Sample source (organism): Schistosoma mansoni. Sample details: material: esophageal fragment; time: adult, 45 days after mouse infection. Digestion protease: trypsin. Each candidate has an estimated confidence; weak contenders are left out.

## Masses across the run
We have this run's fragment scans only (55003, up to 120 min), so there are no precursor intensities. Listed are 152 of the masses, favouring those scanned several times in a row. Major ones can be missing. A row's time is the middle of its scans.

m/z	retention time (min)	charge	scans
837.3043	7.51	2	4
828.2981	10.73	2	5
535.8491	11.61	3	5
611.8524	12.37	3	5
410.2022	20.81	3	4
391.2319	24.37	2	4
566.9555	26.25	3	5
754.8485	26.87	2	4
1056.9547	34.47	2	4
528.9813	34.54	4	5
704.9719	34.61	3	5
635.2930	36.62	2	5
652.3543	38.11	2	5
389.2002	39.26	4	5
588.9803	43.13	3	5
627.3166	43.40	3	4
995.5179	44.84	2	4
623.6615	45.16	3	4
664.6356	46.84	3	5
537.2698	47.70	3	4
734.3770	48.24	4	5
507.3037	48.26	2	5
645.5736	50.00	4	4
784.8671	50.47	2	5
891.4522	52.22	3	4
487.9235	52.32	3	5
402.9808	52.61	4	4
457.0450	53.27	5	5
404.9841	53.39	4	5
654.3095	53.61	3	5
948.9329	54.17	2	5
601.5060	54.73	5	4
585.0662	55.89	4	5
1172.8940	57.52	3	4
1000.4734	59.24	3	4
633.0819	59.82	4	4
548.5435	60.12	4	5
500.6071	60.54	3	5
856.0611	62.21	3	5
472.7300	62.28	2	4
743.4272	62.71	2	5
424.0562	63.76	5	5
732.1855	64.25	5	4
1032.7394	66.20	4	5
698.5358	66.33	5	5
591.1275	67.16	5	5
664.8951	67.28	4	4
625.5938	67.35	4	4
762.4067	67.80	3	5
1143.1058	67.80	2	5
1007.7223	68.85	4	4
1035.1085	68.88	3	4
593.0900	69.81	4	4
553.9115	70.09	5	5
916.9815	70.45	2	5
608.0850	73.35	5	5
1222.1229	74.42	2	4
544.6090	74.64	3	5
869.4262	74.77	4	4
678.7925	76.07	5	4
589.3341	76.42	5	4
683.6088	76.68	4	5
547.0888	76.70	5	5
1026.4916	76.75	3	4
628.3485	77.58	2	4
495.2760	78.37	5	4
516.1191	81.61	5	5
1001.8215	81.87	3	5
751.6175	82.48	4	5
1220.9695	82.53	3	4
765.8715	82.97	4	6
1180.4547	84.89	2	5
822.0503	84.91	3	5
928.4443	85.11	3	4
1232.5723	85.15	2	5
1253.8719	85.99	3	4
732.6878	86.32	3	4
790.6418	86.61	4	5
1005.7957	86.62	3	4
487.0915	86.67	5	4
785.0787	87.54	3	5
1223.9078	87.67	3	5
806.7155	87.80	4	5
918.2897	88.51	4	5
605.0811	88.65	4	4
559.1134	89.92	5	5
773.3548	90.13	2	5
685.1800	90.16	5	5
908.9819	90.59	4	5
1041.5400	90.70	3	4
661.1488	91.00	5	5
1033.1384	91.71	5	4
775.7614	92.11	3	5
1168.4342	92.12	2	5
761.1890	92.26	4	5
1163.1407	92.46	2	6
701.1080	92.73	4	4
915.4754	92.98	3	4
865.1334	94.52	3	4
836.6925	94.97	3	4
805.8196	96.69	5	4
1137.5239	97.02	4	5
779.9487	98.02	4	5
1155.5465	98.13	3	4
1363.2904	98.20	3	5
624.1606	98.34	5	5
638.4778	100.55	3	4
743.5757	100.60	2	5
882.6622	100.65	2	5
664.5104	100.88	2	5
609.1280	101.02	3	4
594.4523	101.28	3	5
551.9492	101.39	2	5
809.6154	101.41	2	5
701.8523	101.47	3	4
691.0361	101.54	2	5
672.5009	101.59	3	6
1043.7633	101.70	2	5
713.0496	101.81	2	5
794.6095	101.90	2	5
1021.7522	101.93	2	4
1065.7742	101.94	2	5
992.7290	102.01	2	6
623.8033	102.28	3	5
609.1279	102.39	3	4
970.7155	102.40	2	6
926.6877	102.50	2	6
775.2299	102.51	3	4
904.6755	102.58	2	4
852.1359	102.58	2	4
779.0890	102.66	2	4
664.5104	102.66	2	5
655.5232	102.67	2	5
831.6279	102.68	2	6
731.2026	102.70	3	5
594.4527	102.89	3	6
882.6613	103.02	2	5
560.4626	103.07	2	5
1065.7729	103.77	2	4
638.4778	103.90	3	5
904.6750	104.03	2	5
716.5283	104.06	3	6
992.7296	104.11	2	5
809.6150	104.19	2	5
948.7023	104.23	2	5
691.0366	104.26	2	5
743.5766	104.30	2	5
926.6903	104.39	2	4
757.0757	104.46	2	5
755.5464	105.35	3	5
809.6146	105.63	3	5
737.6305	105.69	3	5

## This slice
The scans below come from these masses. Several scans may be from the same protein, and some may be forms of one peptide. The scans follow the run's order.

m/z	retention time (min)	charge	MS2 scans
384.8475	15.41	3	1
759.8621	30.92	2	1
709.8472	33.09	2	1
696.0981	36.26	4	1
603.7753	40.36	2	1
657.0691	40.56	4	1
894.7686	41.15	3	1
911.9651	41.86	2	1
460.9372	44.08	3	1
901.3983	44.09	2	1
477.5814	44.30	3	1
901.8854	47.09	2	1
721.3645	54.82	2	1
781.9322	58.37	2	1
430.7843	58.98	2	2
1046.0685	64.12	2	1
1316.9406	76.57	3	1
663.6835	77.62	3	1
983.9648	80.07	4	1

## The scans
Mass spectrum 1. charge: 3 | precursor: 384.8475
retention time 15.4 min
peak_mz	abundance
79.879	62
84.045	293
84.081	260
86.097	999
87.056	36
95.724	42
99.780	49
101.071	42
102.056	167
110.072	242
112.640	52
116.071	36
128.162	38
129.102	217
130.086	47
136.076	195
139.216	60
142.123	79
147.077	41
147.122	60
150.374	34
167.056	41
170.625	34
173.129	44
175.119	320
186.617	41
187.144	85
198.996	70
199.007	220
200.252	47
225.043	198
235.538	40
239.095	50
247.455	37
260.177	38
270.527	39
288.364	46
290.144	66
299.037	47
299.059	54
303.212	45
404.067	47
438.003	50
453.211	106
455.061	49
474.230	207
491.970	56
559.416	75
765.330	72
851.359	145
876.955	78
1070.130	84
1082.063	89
Ranked matches:
  LTSSSSHYDR, probable
From: RRM domain-containing protein (A0A5K4F3L3)
Annotated peaks: [(86.097, "imm(L/I)"), (110.072, "imm(H)"), (136.076, "imm(Y)"), (175.119, "y1"), (187.144, "a2"), (290.144, "y2"), (453.211, "y3"), (851.359, "y7")]

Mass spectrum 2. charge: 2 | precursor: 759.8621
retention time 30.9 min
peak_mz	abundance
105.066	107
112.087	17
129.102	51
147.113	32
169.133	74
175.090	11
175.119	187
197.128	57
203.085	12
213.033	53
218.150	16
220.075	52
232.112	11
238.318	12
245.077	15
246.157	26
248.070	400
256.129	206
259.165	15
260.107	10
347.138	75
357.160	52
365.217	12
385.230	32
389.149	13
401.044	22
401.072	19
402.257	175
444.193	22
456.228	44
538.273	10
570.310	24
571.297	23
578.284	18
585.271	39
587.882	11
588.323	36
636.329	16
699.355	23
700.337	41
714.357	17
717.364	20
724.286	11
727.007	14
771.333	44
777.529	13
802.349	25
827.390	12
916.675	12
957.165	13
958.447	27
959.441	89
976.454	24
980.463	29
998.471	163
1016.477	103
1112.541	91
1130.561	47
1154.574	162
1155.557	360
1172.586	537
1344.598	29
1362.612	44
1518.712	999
Ranked matches:
  SC[Carbamidomethyl]VPVC[Carbamidomethyl]VEADARR, secure
From: UPAR/Ly6 domain-containing protein (A0A3Q0KD07)
Annotated peaks: [(112.087, "imm(R-NH3)"), (169.133, "int VP-CO"), (175.119, "y1"), (197.128, "int VP"), (220.075, "a2"), (232.112, "int C[Carbamidomethyl]V-CO"), (248.070, "b2"), (260.107, "int C[Carbamidomethyl]V"), (347.138, "b3"), (357.160, "int C[Carbamidomethyl]VP"), (385.230, "y3-NH3"), (389.149, "int C[Carbamidomethyl]VE"), (402.257, "y3"), (444.193, "b4"), (456.228, "int C[Carbamidomethyl]VPV"), (538.273, "y9^2+"), (570.310, "y5-H2O"), (571.297, "y5-NH3"), (578.284, "y10-NH3^2+"), (585.271, "int PVC[Carbamidomethyl]VE"), (588.323, "y5"), (636.329, "y11^2+"), (699.355, "y6-H2O"), (700.337, "y6-NH3"), (717.364, "y6"), (802.349, "b7"), (958.447, "y8-H2O"), (959.441, "y8-NH3"), (976.454, "y8"), (1154.574, "y10-H2O"), (1155.557, "y10-NH3"), (1172.586, "y10"), (1344.598, "b12"), (1518.712, "prec")]

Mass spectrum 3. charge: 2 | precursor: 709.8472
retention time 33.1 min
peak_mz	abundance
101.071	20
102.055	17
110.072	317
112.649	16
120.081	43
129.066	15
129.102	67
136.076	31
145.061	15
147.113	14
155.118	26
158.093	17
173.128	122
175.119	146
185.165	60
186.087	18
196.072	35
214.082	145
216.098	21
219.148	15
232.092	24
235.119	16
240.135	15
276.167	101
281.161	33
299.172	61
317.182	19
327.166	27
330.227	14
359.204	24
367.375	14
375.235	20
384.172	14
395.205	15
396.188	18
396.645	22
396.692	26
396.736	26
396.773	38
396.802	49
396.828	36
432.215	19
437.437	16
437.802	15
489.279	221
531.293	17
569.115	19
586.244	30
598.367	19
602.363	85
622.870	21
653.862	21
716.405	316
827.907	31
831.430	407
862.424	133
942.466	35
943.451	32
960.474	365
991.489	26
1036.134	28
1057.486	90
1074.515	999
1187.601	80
Ranked matches:
  GSSINEDNINVTR, secure
From: Immunoglobulin-binding protein 1 (A0A5K4F7N6)
Annotated peaks: [(102.055, "imm(E)"), (145.061, "b2"), (158.093, "y1-NH3"), (175.119, "y1"), (214.082, "b3-H2O"), (232.092, "b3"), (276.167, "y2"), (327.166, "b4-H2O"), (375.235, "y3"), (489.279, "y4"), (602.363, "y5"), (716.405, "y6"), (831.430, "y7"), (942.466, "y8-H2O"), (943.451, "y8-NH3"), (960.474, "y8"), (1057.486, "y9-NH3"), (1074.515, "y9"), (1187.601, "y10")]

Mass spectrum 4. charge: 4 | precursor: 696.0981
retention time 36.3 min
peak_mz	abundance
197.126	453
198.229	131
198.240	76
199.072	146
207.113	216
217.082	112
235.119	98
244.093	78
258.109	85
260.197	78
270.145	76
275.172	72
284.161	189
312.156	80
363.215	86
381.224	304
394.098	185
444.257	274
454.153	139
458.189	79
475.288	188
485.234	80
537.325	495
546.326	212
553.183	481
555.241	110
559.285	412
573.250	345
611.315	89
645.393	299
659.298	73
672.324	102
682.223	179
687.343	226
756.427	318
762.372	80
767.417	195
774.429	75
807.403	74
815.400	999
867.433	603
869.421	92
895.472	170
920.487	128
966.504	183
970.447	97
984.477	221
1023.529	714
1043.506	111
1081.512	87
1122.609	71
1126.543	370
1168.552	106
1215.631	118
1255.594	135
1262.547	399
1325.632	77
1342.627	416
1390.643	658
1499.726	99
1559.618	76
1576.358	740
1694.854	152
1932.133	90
Ranked matches:
  RSTVDQQIDTVPVSSSDVGAQTEPHK, secure
From: RRM domain-containing protein (A0A5K4F3L3)
Annotated peaks: [(284.161, "int PVS"), (363.215, "y3-H2O"), (381.224, "y3"), (444.257, "b4"), (485.234, "int DQQI"), (559.285, "b5"), (573.250, "int PVSSSD"), (611.315, "y5"), (687.343, "b6"), (807.403, "b15^2+"), (815.400, "b7"), (867.433, "y8"), (966.504, "y9"), (1043.506, "b9"), (1126.543, "b10-H2O"), (1168.552, "y11"), (1255.594, "y12"), (1342.627, "y13")]

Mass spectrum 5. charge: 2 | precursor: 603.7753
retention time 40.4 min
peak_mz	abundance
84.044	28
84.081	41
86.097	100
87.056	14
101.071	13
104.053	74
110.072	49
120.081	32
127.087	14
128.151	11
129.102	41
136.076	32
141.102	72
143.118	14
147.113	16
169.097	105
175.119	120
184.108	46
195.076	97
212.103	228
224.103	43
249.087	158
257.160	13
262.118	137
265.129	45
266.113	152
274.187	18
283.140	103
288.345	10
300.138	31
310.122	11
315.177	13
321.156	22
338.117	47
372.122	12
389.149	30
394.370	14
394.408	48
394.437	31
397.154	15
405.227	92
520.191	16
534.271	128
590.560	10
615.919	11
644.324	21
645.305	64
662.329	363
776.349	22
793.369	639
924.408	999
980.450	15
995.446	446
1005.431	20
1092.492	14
Ranked matches:
  NPAMMQEMVR, secure
From: Ubiquilin 1,2, putative (G4M0X2)
Annotated peaks: [(84.044, "imm(E-H2O)"), (87.056, "a1"), (101.071, "imm(Q)"), (104.053, "imm(M)"), (141.102, "int PA-CO"), (169.097, "int PA"), (175.119, "y1"), (184.108, "a2"), (195.076, "b2-NH3"), (212.103, "b2"), (257.160, "y2-NH3"), (265.129, "b3-H2O"), (266.113, "b3-NH3"), (274.187, "y2"), (283.140, "b3"), (300.138, "int PAM"), (389.149, "int MQE"), (397.154, "b4-NH3"), (405.227, "y3"), (520.191, "int MMQE"), (534.271, "y4"), (644.324, "y5-H2O"), (645.305, "y5-NH3"), (662.329, "y5"), (776.349, "y6-NH3"), (793.369, "y6"), (924.408, "y7"), (995.446, "y8"), (1092.492, "y9")]

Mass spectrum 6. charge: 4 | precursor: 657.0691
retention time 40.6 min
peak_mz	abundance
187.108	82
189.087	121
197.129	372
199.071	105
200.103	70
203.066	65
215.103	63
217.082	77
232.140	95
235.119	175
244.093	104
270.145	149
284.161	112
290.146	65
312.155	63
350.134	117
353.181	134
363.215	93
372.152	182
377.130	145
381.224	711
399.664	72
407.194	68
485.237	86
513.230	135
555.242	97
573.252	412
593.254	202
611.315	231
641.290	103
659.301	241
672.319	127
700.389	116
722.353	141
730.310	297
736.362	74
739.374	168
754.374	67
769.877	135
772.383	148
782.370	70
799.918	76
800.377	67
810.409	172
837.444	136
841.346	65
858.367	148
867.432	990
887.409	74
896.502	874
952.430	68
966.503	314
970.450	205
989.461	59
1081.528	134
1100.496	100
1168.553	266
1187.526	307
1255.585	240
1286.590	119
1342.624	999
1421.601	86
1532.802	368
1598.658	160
Relative to scan 4, this peptide measures about 156.12 Da lighter. Shared peaks include scan 4's y3, y5, y8, y9, y11, y12 and y13. Shifted by that mass: that scan's b7 to 659.301 (b6 here), b9 to 887.409 (b8 here).
Ranked matches:
  STVDQQIDTVPVSSSDVGAQTEPHK, secure
From: RRM domain-containing protein (A0A5K4F3L3)
Annotated peaks: [(187.108, "int VS"), (189.087, "b2"), (197.129, "int VP"), (199.071, "int DT-H2O"), (200.103, "int AQ"), (203.066, "int SD"), (215.103, "int VD"), (217.082, "int DT"), (235.119, "int PH"), (244.093, "int DQ"), (270.145, "b3-H2O"), (284.161, "int PVS"), (363.215, "y3-H2O"), (372.152, "int DQQ"), (377.130, "int SSSD"), (381.224, "y3"), (485.237, "int DQQI"), (513.230, "b5-H2O"), (573.252, "int PVSSSD"), (611.315, "y5"), (641.290, "b6-H2O"), (659.301, "b6"), (722.353, "y6-NH3"), (739.374, "y6"), (754.374, "b7-H2O"), (769.877, "y15^2+"), (772.383, "b7"), (810.409, "y7"), (867.432, "y8"), (887.409, "b8"), (966.503, "y9"), (970.450, "b9-H2O"), (1081.528, "y10"), (1168.553, "y11"), (1255.585, "y12"), (1342.624, "y13")]

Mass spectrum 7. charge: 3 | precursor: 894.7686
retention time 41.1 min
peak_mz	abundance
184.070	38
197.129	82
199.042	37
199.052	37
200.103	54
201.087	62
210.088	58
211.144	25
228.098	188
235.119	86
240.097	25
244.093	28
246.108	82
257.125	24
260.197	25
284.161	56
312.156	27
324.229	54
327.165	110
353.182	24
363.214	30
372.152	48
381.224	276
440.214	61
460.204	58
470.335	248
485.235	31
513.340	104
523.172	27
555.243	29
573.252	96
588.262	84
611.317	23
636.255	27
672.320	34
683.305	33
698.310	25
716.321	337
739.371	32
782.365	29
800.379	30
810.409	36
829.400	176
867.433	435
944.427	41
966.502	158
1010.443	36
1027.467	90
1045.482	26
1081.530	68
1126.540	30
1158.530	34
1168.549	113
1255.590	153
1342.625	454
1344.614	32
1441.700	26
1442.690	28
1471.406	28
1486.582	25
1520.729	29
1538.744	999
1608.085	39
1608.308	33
Relative to scan 6, the neutral mass is about 57.04 Da heavier. The peaks in common include that scan's y6, y7, y8, y9, y10, y11, y12 and y13. Moved by the same mass: scan 6's b6 to 716.321, b8 to 944.427.
Ranked matches:
  [Carbamidomethyl]-STVDQQIDTVPVSSSDVGAQTEPHK, favoured
From: RRM domain-containing protein (A0A5K4F3L3), if the peptide is right
Annotated peaks: [(197.129, "int VP"), (200.103, "int AQ"), (228.098, "b2-H2O"), (235.119, "int PH"), (244.093, "int DQ"), (246.108, "b2"), (257.125, "int QQ"), (284.161, "int PVS"), (327.165, "b3-H2O"), (363.214, "y3-H2O"), (372.152, "int DQQ"), (381.224, "y3"), (460.204, "b4"), (485.235, "int DQQI"), (573.252, "int PVSSSD"), (588.262, "b5"), (611.317, "y5"), (698.310, "b6-H2O"), (716.321, "b6"), (739.371, "y6"), (810.409, "y7"), (829.400, "b7"), (867.433, "y8"), (944.427, "b8"), (966.502, "y9"), (1027.467, "b9-H2O"), (1045.482, "b9"), (1081.530, "y10"), (1126.540, "b10-H2O"), (1168.549, "y11"), (1255.590, "y12"), (1342.625, "y13"), (1441.700, "y14"), (1442.690, "y14 isotope"), (1520.729, "y15-H2O"), (1538.744, "y15")]

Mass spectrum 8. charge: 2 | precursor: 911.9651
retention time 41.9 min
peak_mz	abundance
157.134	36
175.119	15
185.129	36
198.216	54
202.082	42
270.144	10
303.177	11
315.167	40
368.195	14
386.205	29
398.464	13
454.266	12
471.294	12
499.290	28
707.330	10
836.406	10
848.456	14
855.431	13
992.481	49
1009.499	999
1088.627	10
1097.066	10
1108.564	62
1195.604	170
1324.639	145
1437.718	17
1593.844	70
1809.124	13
Ranked matches:
  AISNLESVPGGMNHLQR, secure
From: Ubiquilin 1,2, putative (G4M0X2)
Annotated peaks: [(157.134, "a2"), (175.119, "y1"), (185.129, "b2"), (202.082, "int SN"), (303.177, "y2"), (315.167, "int ISN"), (368.195, "b4-H2O"), (386.205, "b4"), (471.294, "a5"), (499.290, "b5"), (855.431, "y7"), (992.481, "y9-NH3"), (1009.499, "y9"), (1108.564, "y10"), (1195.604, "y11"), (1324.639, "y12"), (1437.718, "y13")]

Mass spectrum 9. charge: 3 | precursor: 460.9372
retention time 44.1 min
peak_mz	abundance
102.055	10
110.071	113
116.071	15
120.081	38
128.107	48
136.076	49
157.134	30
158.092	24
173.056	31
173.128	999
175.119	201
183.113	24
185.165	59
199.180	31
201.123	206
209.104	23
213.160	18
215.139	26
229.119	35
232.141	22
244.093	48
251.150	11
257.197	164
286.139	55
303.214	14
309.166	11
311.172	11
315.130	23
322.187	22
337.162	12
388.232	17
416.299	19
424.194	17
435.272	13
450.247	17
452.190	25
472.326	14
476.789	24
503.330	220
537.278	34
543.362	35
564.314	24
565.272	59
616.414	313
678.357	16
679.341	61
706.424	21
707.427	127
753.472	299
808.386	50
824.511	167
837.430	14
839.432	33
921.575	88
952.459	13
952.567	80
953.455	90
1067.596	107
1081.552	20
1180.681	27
Ranked matches:
  SLLDGAAHLSLKR, secure
From: RRM domain-containing protein (A0A5K4F3L3)
Annotated peaks: [(110.071, "imm(H)"), (158.092, "y1-NH3"), (173.056, "int DG"), (173.128, "a2"), (175.119, "y1"), (183.113, "b2-H2O"), (201.123, "b2"), (209.104, "int AH"), (229.119, "int LD"), (244.093, "int DGA"), (251.150, "int HL"), (286.139, "int LDG"), (303.214, "y2"), (315.130, "int DGAA"), (322.187, "int AHL"), (337.162, "int GAAH"), (416.299, "y3"), (476.789, "y9^2+"), (503.330, "y4"), (616.414, "y5"), (753.472, "y6"), (824.511, "y7"), (952.567, "y9"), (1067.596, "y10"), (1180.681, "y11")]

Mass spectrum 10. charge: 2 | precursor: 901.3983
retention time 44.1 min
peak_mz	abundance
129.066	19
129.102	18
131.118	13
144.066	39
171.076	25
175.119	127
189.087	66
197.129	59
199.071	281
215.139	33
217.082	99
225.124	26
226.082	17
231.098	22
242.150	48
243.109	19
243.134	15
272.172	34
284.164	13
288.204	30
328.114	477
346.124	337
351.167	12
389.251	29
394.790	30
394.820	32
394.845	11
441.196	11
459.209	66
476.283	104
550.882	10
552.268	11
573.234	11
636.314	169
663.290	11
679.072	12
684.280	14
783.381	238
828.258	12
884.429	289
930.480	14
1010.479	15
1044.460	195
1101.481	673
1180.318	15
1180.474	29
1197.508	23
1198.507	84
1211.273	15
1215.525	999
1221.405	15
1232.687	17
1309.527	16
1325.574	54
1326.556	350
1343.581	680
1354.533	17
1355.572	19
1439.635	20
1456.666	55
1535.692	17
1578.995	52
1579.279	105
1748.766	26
Ranked matches:
  DTEIQNGC[Carbamidomethyl]TFC[Carbamidomethyl]STIR, secure
From: UPAR/Ly6 domain-containing protein (A0A3Q0KD07)
Annotated peaks: [(175.119, "y1"), (189.087, "a2"), (197.129, "int TI-H2O"), (199.071, "b2-H2O"), (215.139, "int TI"), (217.082, "b2"), (225.124, "int EI-H2O"), (231.098, "int TE"), (242.150, "int IQ"), (243.109, "int QN"), (243.134, "int EI"), (288.204, "y2"), (328.114, "b3-H2O"), (346.124, "b3"), (389.251, "y3"), (441.196, "b4-H2O"), (459.209, "b4"), (476.283, "y4"), (636.314, "y5"), (663.290, "y11-H2O^2+"), (684.280, "b6-NH3"), (783.381, "y6"), (884.429, "y7"), (1044.460, "y8"), (1101.481, "y9"), (1197.508, "y10-H2O"), (1198.507, "y10-NH3"), (1215.525, "y10"), (1325.574, "y11-H2O"), (1326.556, "y11-NH3"), (1343.581, "y11"), (1439.635, "y12-NH3"), (1456.666, "y12")]

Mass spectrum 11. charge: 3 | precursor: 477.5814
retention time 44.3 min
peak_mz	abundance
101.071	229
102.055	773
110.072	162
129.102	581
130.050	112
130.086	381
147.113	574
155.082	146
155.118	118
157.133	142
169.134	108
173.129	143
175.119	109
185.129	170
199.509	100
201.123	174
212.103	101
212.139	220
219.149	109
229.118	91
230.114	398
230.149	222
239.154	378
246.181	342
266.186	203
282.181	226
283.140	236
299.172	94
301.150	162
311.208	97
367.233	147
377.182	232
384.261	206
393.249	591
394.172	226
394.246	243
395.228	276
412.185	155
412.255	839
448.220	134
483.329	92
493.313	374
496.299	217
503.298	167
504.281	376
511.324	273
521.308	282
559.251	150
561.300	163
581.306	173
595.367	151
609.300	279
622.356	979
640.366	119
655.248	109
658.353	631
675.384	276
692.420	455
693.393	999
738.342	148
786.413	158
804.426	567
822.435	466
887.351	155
Ranked matches:
  KTS[Phospho]LVEATQFVK, probable
From: RRM domain-containing protein (A0A5K4F3L3)
Annotated peaks: [(101.071, "imm(Q)"), (102.055, "imm(E)"), (129.102, "y1-H2O"), (130.086, "y1-NH3"), (147.113, "y1"), (201.123, "int VE-CO"), (212.103, "int TQ-H2O"), (212.139, "b2-H2O"), (229.118, "int VE"), (230.114, "int TQ"), (230.149, "b2"), (246.181, "y2"), (283.140, "int ATQ-H2O"), (299.172, "b3-H3PO4"), (301.150, "int ATQ"), (377.182, "int TQF"), (393.249, "y3"), (412.255, "b4-H3PO4"), (448.220, "int ATQF"), (503.298, "y4-H2O"), (504.281, "y4-NH3"), (511.324, "b5-H3PO4"), (521.308, "y4"), (581.306, "a5"), (609.300, "b5"), (622.356, "y5"), (640.366, "b6-H3PO4"), (675.384, "y6-H2O"), (693.393, "y6"), (738.342, "b6"), (804.426, "y7-H2O"), (822.435, "y7")]

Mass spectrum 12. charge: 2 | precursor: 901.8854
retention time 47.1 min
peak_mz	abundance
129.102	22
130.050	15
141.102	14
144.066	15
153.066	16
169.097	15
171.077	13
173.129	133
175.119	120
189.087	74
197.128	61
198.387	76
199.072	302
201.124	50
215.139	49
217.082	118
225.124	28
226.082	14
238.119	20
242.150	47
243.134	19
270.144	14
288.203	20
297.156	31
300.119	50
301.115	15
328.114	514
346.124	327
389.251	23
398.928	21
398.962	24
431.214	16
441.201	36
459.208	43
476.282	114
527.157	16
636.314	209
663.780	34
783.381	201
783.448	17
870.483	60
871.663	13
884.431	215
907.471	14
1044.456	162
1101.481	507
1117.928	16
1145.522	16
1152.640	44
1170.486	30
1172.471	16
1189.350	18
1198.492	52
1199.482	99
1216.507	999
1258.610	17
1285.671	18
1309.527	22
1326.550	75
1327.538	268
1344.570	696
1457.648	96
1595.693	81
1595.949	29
Against scan 10, the neutral mass is about 0.97 Da heavier. The peaks in common include scan 10's y2, y3, y4, y5, y6, y7, y8 and y9. Moved by the same mass: that scan's y10 to 1216.507, y11 to 1344.570, y12 to 1457.648.
Ranked matches:
  DTEIQN[Deamidated]GC[Carbamidomethyl]TFC[Carbamidomethyl]STIR, secure
From: UPAR/Ly6 domain-containing protein (A0A3Q0KD07)
Annotated peaks: [(175.119, "y1"), (189.087, "a2"), (197.128, "int TI-H2O"), (199.072, "b2-H2O"), (215.139, "int TI"), (217.082, "b2"), (225.124, "int EI-H2O"), (242.150, "int IQ"), (243.134, "int EI"), (288.203, "y2"), (301.115, "int QN[Deamidated]G"), (328.114, "b3-H2O"), (346.124, "b3"), (389.251, "y3"), (431.214, "a4"), (441.201, "b4-H2O"), (459.208, "b4"), (476.282, "y4"), (636.314, "y5"), (663.780, "y11-H2O^2+"), (783.381, "y6"), (884.431, "y7"), (1044.456, "y8"), (1101.481, "y9"), (1198.492, "y10-H2O"), (1199.482, "y10-NH3"), (1216.507, "y10"), (1326.550, "y11-H2O"), (1327.538, "y11-NH3"), (1344.570, "y11"), (1457.648, "y12")]

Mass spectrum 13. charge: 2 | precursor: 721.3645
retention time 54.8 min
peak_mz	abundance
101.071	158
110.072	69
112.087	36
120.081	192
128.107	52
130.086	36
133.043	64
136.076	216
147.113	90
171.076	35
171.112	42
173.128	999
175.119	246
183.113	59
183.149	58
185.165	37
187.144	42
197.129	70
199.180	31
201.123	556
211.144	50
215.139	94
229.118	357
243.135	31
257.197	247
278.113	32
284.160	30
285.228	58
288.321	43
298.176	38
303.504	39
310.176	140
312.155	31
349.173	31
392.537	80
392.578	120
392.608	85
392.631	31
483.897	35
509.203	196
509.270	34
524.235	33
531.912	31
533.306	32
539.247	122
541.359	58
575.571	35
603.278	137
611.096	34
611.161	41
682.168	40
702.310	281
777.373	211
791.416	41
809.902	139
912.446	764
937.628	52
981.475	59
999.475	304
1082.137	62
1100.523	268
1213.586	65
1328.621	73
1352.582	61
Ranked matches:
  IDITSPLYNDYK, secure
From: RRM domain-containing protein (A0A5K4F3L3)
Annotated peaks: [(130.086, "y1-NH3"), (136.076, "imm(Y)"), (147.113, "y1"), (183.149, "int PL-CO"), (187.144, "int IT-CO"), (197.129, "int IT-H2O"), (201.123, "a2"), (211.144, "int PL"), (215.139, "int IT"), (229.118, "b2"), (278.113, "int YN"), (298.176, "int SPL"), (310.176, "y2"), (539.247, "y4"), (603.278, "int PLYND"), (702.310, "y5"), (912.446, "y7"), (981.475, "y8-H2O"), (999.475, "y8"), (1100.523, "y9")]

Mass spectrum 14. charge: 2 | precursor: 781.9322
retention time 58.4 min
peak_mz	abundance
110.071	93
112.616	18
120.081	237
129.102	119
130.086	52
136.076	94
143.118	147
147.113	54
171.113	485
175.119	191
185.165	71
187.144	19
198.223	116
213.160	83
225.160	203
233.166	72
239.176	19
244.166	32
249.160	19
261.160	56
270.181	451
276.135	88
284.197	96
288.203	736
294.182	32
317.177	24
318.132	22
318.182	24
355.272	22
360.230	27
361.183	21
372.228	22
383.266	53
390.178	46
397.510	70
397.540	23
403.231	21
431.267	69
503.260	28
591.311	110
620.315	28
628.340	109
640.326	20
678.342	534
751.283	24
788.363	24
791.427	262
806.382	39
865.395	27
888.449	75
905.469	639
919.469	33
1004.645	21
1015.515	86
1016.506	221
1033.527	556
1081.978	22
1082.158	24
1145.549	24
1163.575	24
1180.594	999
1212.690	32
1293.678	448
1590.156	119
Ranked matches:
  VAVLFQNISSTDIR, secure
From: RRM domain-containing protein (A0A5K4F3L3)
Annotated peaks: [(120.081, "imm(F)"), (143.118, "a2"), (171.113, "b2"), (175.119, "y1"), (185.165, "int VL-CO"), (213.160, "int VL"), (233.166, "int LF-CO"), (261.160, "int LF"), (270.181, "b3"), (276.135, "int FQ"), (284.197, "int AVL"), (288.203, "y2"), (355.272, "a4"), (360.230, "int VLF"), (383.266, "b4"), (390.178, "int FQN"), (403.231, "y3"), (431.267, "int AVLF"), (503.260, "int LFQN"), (591.311, "y5"), (678.342, "y6"), (791.427, "y7"), (888.449, "y8-NH3"), (905.469, "y8"), (1015.515, "y9-H2O"), (1016.506, "y9-NH3"), (1033.527, "y9"), (1163.575, "y10-NH3"), (1180.594, "y10"), (1293.678, "y11")]

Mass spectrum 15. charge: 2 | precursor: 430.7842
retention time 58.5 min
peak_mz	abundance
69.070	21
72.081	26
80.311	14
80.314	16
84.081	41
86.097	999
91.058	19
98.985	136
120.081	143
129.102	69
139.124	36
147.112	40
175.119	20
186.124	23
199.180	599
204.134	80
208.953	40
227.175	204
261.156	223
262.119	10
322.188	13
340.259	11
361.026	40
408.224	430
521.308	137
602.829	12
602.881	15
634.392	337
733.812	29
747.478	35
Ranked matches:
  LILIFGGK, secure
From: Ubiquilin 1,2, putative (G4M0X2)
Annotated peaks: [(84.081, "imm(K-NH3)"), (86.097, "imm(L/I)"), (120.081, "imm(F)"), (129.102, "y1-H2O"), (147.112, "y1"), (186.124, "y2-H2O"), (199.180, "a2"), (204.134, "y2"), (227.175, "b2"), (261.156, "y3"), (262.119, "int FGG"), (340.259, "b3"), (408.224, "y4"), (521.308, "y5"), (634.392, "y6"), (747.478, "y7")]

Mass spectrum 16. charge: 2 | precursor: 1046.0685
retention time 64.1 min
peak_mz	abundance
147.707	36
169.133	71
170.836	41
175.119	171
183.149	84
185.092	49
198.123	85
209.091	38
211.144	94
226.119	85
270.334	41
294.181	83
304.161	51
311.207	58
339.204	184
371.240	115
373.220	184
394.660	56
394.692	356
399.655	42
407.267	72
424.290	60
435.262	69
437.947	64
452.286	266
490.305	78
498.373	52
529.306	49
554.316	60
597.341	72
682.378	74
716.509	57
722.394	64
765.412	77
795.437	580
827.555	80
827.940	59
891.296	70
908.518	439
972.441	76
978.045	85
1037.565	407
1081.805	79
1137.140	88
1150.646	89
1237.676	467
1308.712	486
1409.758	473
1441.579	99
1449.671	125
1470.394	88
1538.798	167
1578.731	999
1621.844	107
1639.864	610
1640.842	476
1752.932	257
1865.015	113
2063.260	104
Ranked matches:
  [Carbamidomethyl]-APLITETASLELPTPEPVR, uncertain
From: RRM domain-containing protein (A0A5K4F3L3), if the peptide is right
Annotated peaks: [(175.119, "y1"), (183.149, "int PL-CO"), (198.123, "a2"), (211.144, "int PL"), (226.119, "b2"), (311.207, "a3"), (339.204, "b3"), (371.240, "y3"), (424.290, "a4"), (452.286, "b4"), (554.316, "int PLITE"), (597.341, "y5"), (682.378, "b6"), (765.412, "b7-H2O"), (795.437, "y7"), (908.518, "y8"), (1037.565, "y9"), (1150.646, "y10"), (1237.676, "y11"), (1308.712, "y12"), (1409.758, "y13"), (1538.798, "y14"), (1621.844, "y15-H2O"), (1639.864, "y15"), (1752.932, "y16")]

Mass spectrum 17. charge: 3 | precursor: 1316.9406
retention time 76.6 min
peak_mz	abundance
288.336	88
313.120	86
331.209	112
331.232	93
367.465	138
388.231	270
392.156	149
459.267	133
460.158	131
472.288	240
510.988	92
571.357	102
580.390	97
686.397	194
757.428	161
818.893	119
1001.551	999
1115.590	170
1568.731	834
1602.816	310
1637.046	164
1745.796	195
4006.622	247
Ranked matches:
  DIQEPIM[Oxidation]DAASSIGSSLSGNQSNGNSEQNPFANLAGGVR, uncertain
From: Ubiquilin 1,2, putative (G4M0X2), if the peptide is right
Annotated peaks: [(331.209, "y3"), (388.231, "y4"), (459.267, "y5"), (686.397, "y7"), (757.428, "y8"), (1001.551, "y10"), (1115.590, "y11")]

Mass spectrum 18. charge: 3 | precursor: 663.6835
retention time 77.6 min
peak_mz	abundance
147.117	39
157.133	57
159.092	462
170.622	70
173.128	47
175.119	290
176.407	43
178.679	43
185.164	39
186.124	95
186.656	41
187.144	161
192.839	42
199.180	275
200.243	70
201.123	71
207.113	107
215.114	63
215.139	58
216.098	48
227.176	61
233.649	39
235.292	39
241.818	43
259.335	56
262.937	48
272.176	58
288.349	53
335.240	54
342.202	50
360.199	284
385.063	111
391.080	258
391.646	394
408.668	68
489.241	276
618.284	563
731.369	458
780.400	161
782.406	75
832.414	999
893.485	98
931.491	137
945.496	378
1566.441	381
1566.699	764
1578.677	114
Ranked matches:
  LLDSLTNTWITIEEGAGR, secure
From: RRM domain-containing protein (A0A5K4F3L3)
Annotated peaks: [(159.092, "imm(W)"), (173.128, "int SL-CO"), (175.119, "y1"), (187.144, "int LT-CO"), (199.180, "a2"), (201.123, "int SL"), (215.114, "y2-NH3"), (215.139, "int LT"), (216.098, "int TN"), (227.176, "b2"), (342.202, "b3"), (360.199, "y4"), (489.241, "y5"), (618.284, "y6"), (731.369, "y7"), (832.414, "y8"), (945.496, "y9")]

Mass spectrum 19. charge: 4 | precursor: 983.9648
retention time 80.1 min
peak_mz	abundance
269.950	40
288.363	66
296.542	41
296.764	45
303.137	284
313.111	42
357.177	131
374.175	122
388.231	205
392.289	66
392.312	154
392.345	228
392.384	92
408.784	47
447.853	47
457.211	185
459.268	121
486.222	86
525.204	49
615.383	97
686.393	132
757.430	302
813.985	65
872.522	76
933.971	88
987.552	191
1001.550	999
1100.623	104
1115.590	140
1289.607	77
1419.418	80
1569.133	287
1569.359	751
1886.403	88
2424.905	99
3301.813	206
Ranked matches:
  DIQEPIMDAASSIGSSLSGNQSNGNSEQNPFANLAGGVR, uncertain
From: Ubiquilin 1,2, putative (G4M0X2), if the peptide is right
Annotated peaks: [(357.177, "b3"), (388.231, "y4"), (457.211, "int PIMD"), (459.268, "y5"), (486.222, "b4"), (686.393, "y7"), (757.430, "y8"), (1001.550, "y10"), (1115.590, "y11")]

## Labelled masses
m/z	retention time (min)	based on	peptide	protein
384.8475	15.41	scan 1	LTSSSSHYDR	RRM domain-containing protein (A0A5K4F3L3)
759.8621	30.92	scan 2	SC[Carbamidomethyl]VPVC[Carbamidomethyl]VEADARR	UPAR/Ly6 domain-containing protein (A0A3Q0KD07)
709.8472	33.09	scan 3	GSSINEDNINVTR	Immunoglobulin-binding protein 1 (A0A5K4F7N6)
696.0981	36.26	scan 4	RSTVDQQIDTVPVSSSDVGAQTEPHK	RRM domain-containing protein (A0A5K4F3L3)
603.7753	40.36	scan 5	NPAMMQEMVR	Ubiquilin 1,2, putative (G4M0X2)
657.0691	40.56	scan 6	STVDQQIDTVPVSSSDVGAQTEPHK	RRM domain-containing protein (A0A5K4F3L3)
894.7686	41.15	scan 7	[Carbamidomethyl]-STVDQQIDTVPVSSSDVGAQTEPHK (uncertain)	RRM domain-containing protein (A0A5K4F3L3), if the peptide is right
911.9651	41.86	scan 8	AISNLESVPGGMNHLQR	Ubiquilin 1,2, putative (G4M0X2)
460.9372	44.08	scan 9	SLLDGAAHLSLKR	RRM domain-containing protein (A0A5K4F3L3)
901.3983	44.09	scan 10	DTEIQNGC[Carbamidomethyl]TFC[Carbamidomethyl]STIR	UPAR/Ly6 domain-containing protein (A0A3Q0KD07)
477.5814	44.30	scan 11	KTS[Phospho]LVEATQFVK	RRM domain-containing protein (A0A5K4F3L3)
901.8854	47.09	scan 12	DTEIQN[Deamidated]GC[Carbamidomethyl]TFC[Carbamidomethyl]STIR	UPAR/Ly6 domain-containing protein (A0A3Q0KD07)
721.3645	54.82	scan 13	IDITSPLYNDYK	RRM domain-containing protein (A0A5K4F3L3)
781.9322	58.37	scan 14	VAVLFQNISSTDIR	RRM domain-containing protein (A0A5K4F3L3)
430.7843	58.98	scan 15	LILIFGGK	Ubiquilin 1,2, putative (G4M0X2)
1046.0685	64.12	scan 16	[Carbamidomethyl]-APLITETASLELPTPEPVR (uncertain)	RRM domain-containing protein (A0A5K4F3L3), if the peptide is right
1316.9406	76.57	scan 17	DIQEPIM[Oxidation]DAASSIGSSLSGNQSNGNSEQNPFANLAGGVR (uncertain)	Ubiquilin 1,2, putative (G4M0X2), if the peptide is right
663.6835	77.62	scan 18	LLDSLTNTWITIEEGAGR	RRM domain-containing protein (A0A5K4F3L3)
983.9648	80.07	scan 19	DIQEPIMDAASSIGSSLSGNQSNGNSEQNPFANLAGGVR (uncertain)	Ubiquilin 1,2, putative (G4M0X2), if the peptide is right

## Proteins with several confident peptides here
- Scans 1, 4, 6, 9, 11, 13, 14 and 18: 8 peptides of RRM domain-containing protein (A0A5K4F3L3). These scans cover residues 71-121, 417-430, 969-978, 1034-1051 and 1255-1266 of its 1310 residues. Scans 7 and 16 may belong here too.
- Scans 2, 10 and 12: 2 peptides of UPAR/Ly6 domain-containing protein (A0A3Q0KD07). These scans cover residues 44-58 and 71-83 of its 126 residues.
- Scans 5, 8 and 15: 3 peptides of Ubiquilin 1,2, putative (G4M0X2). These scans cover residues 43-50, 194-203 and 208-224 of its 543 residues. Scans 17 and 19 may belong here too.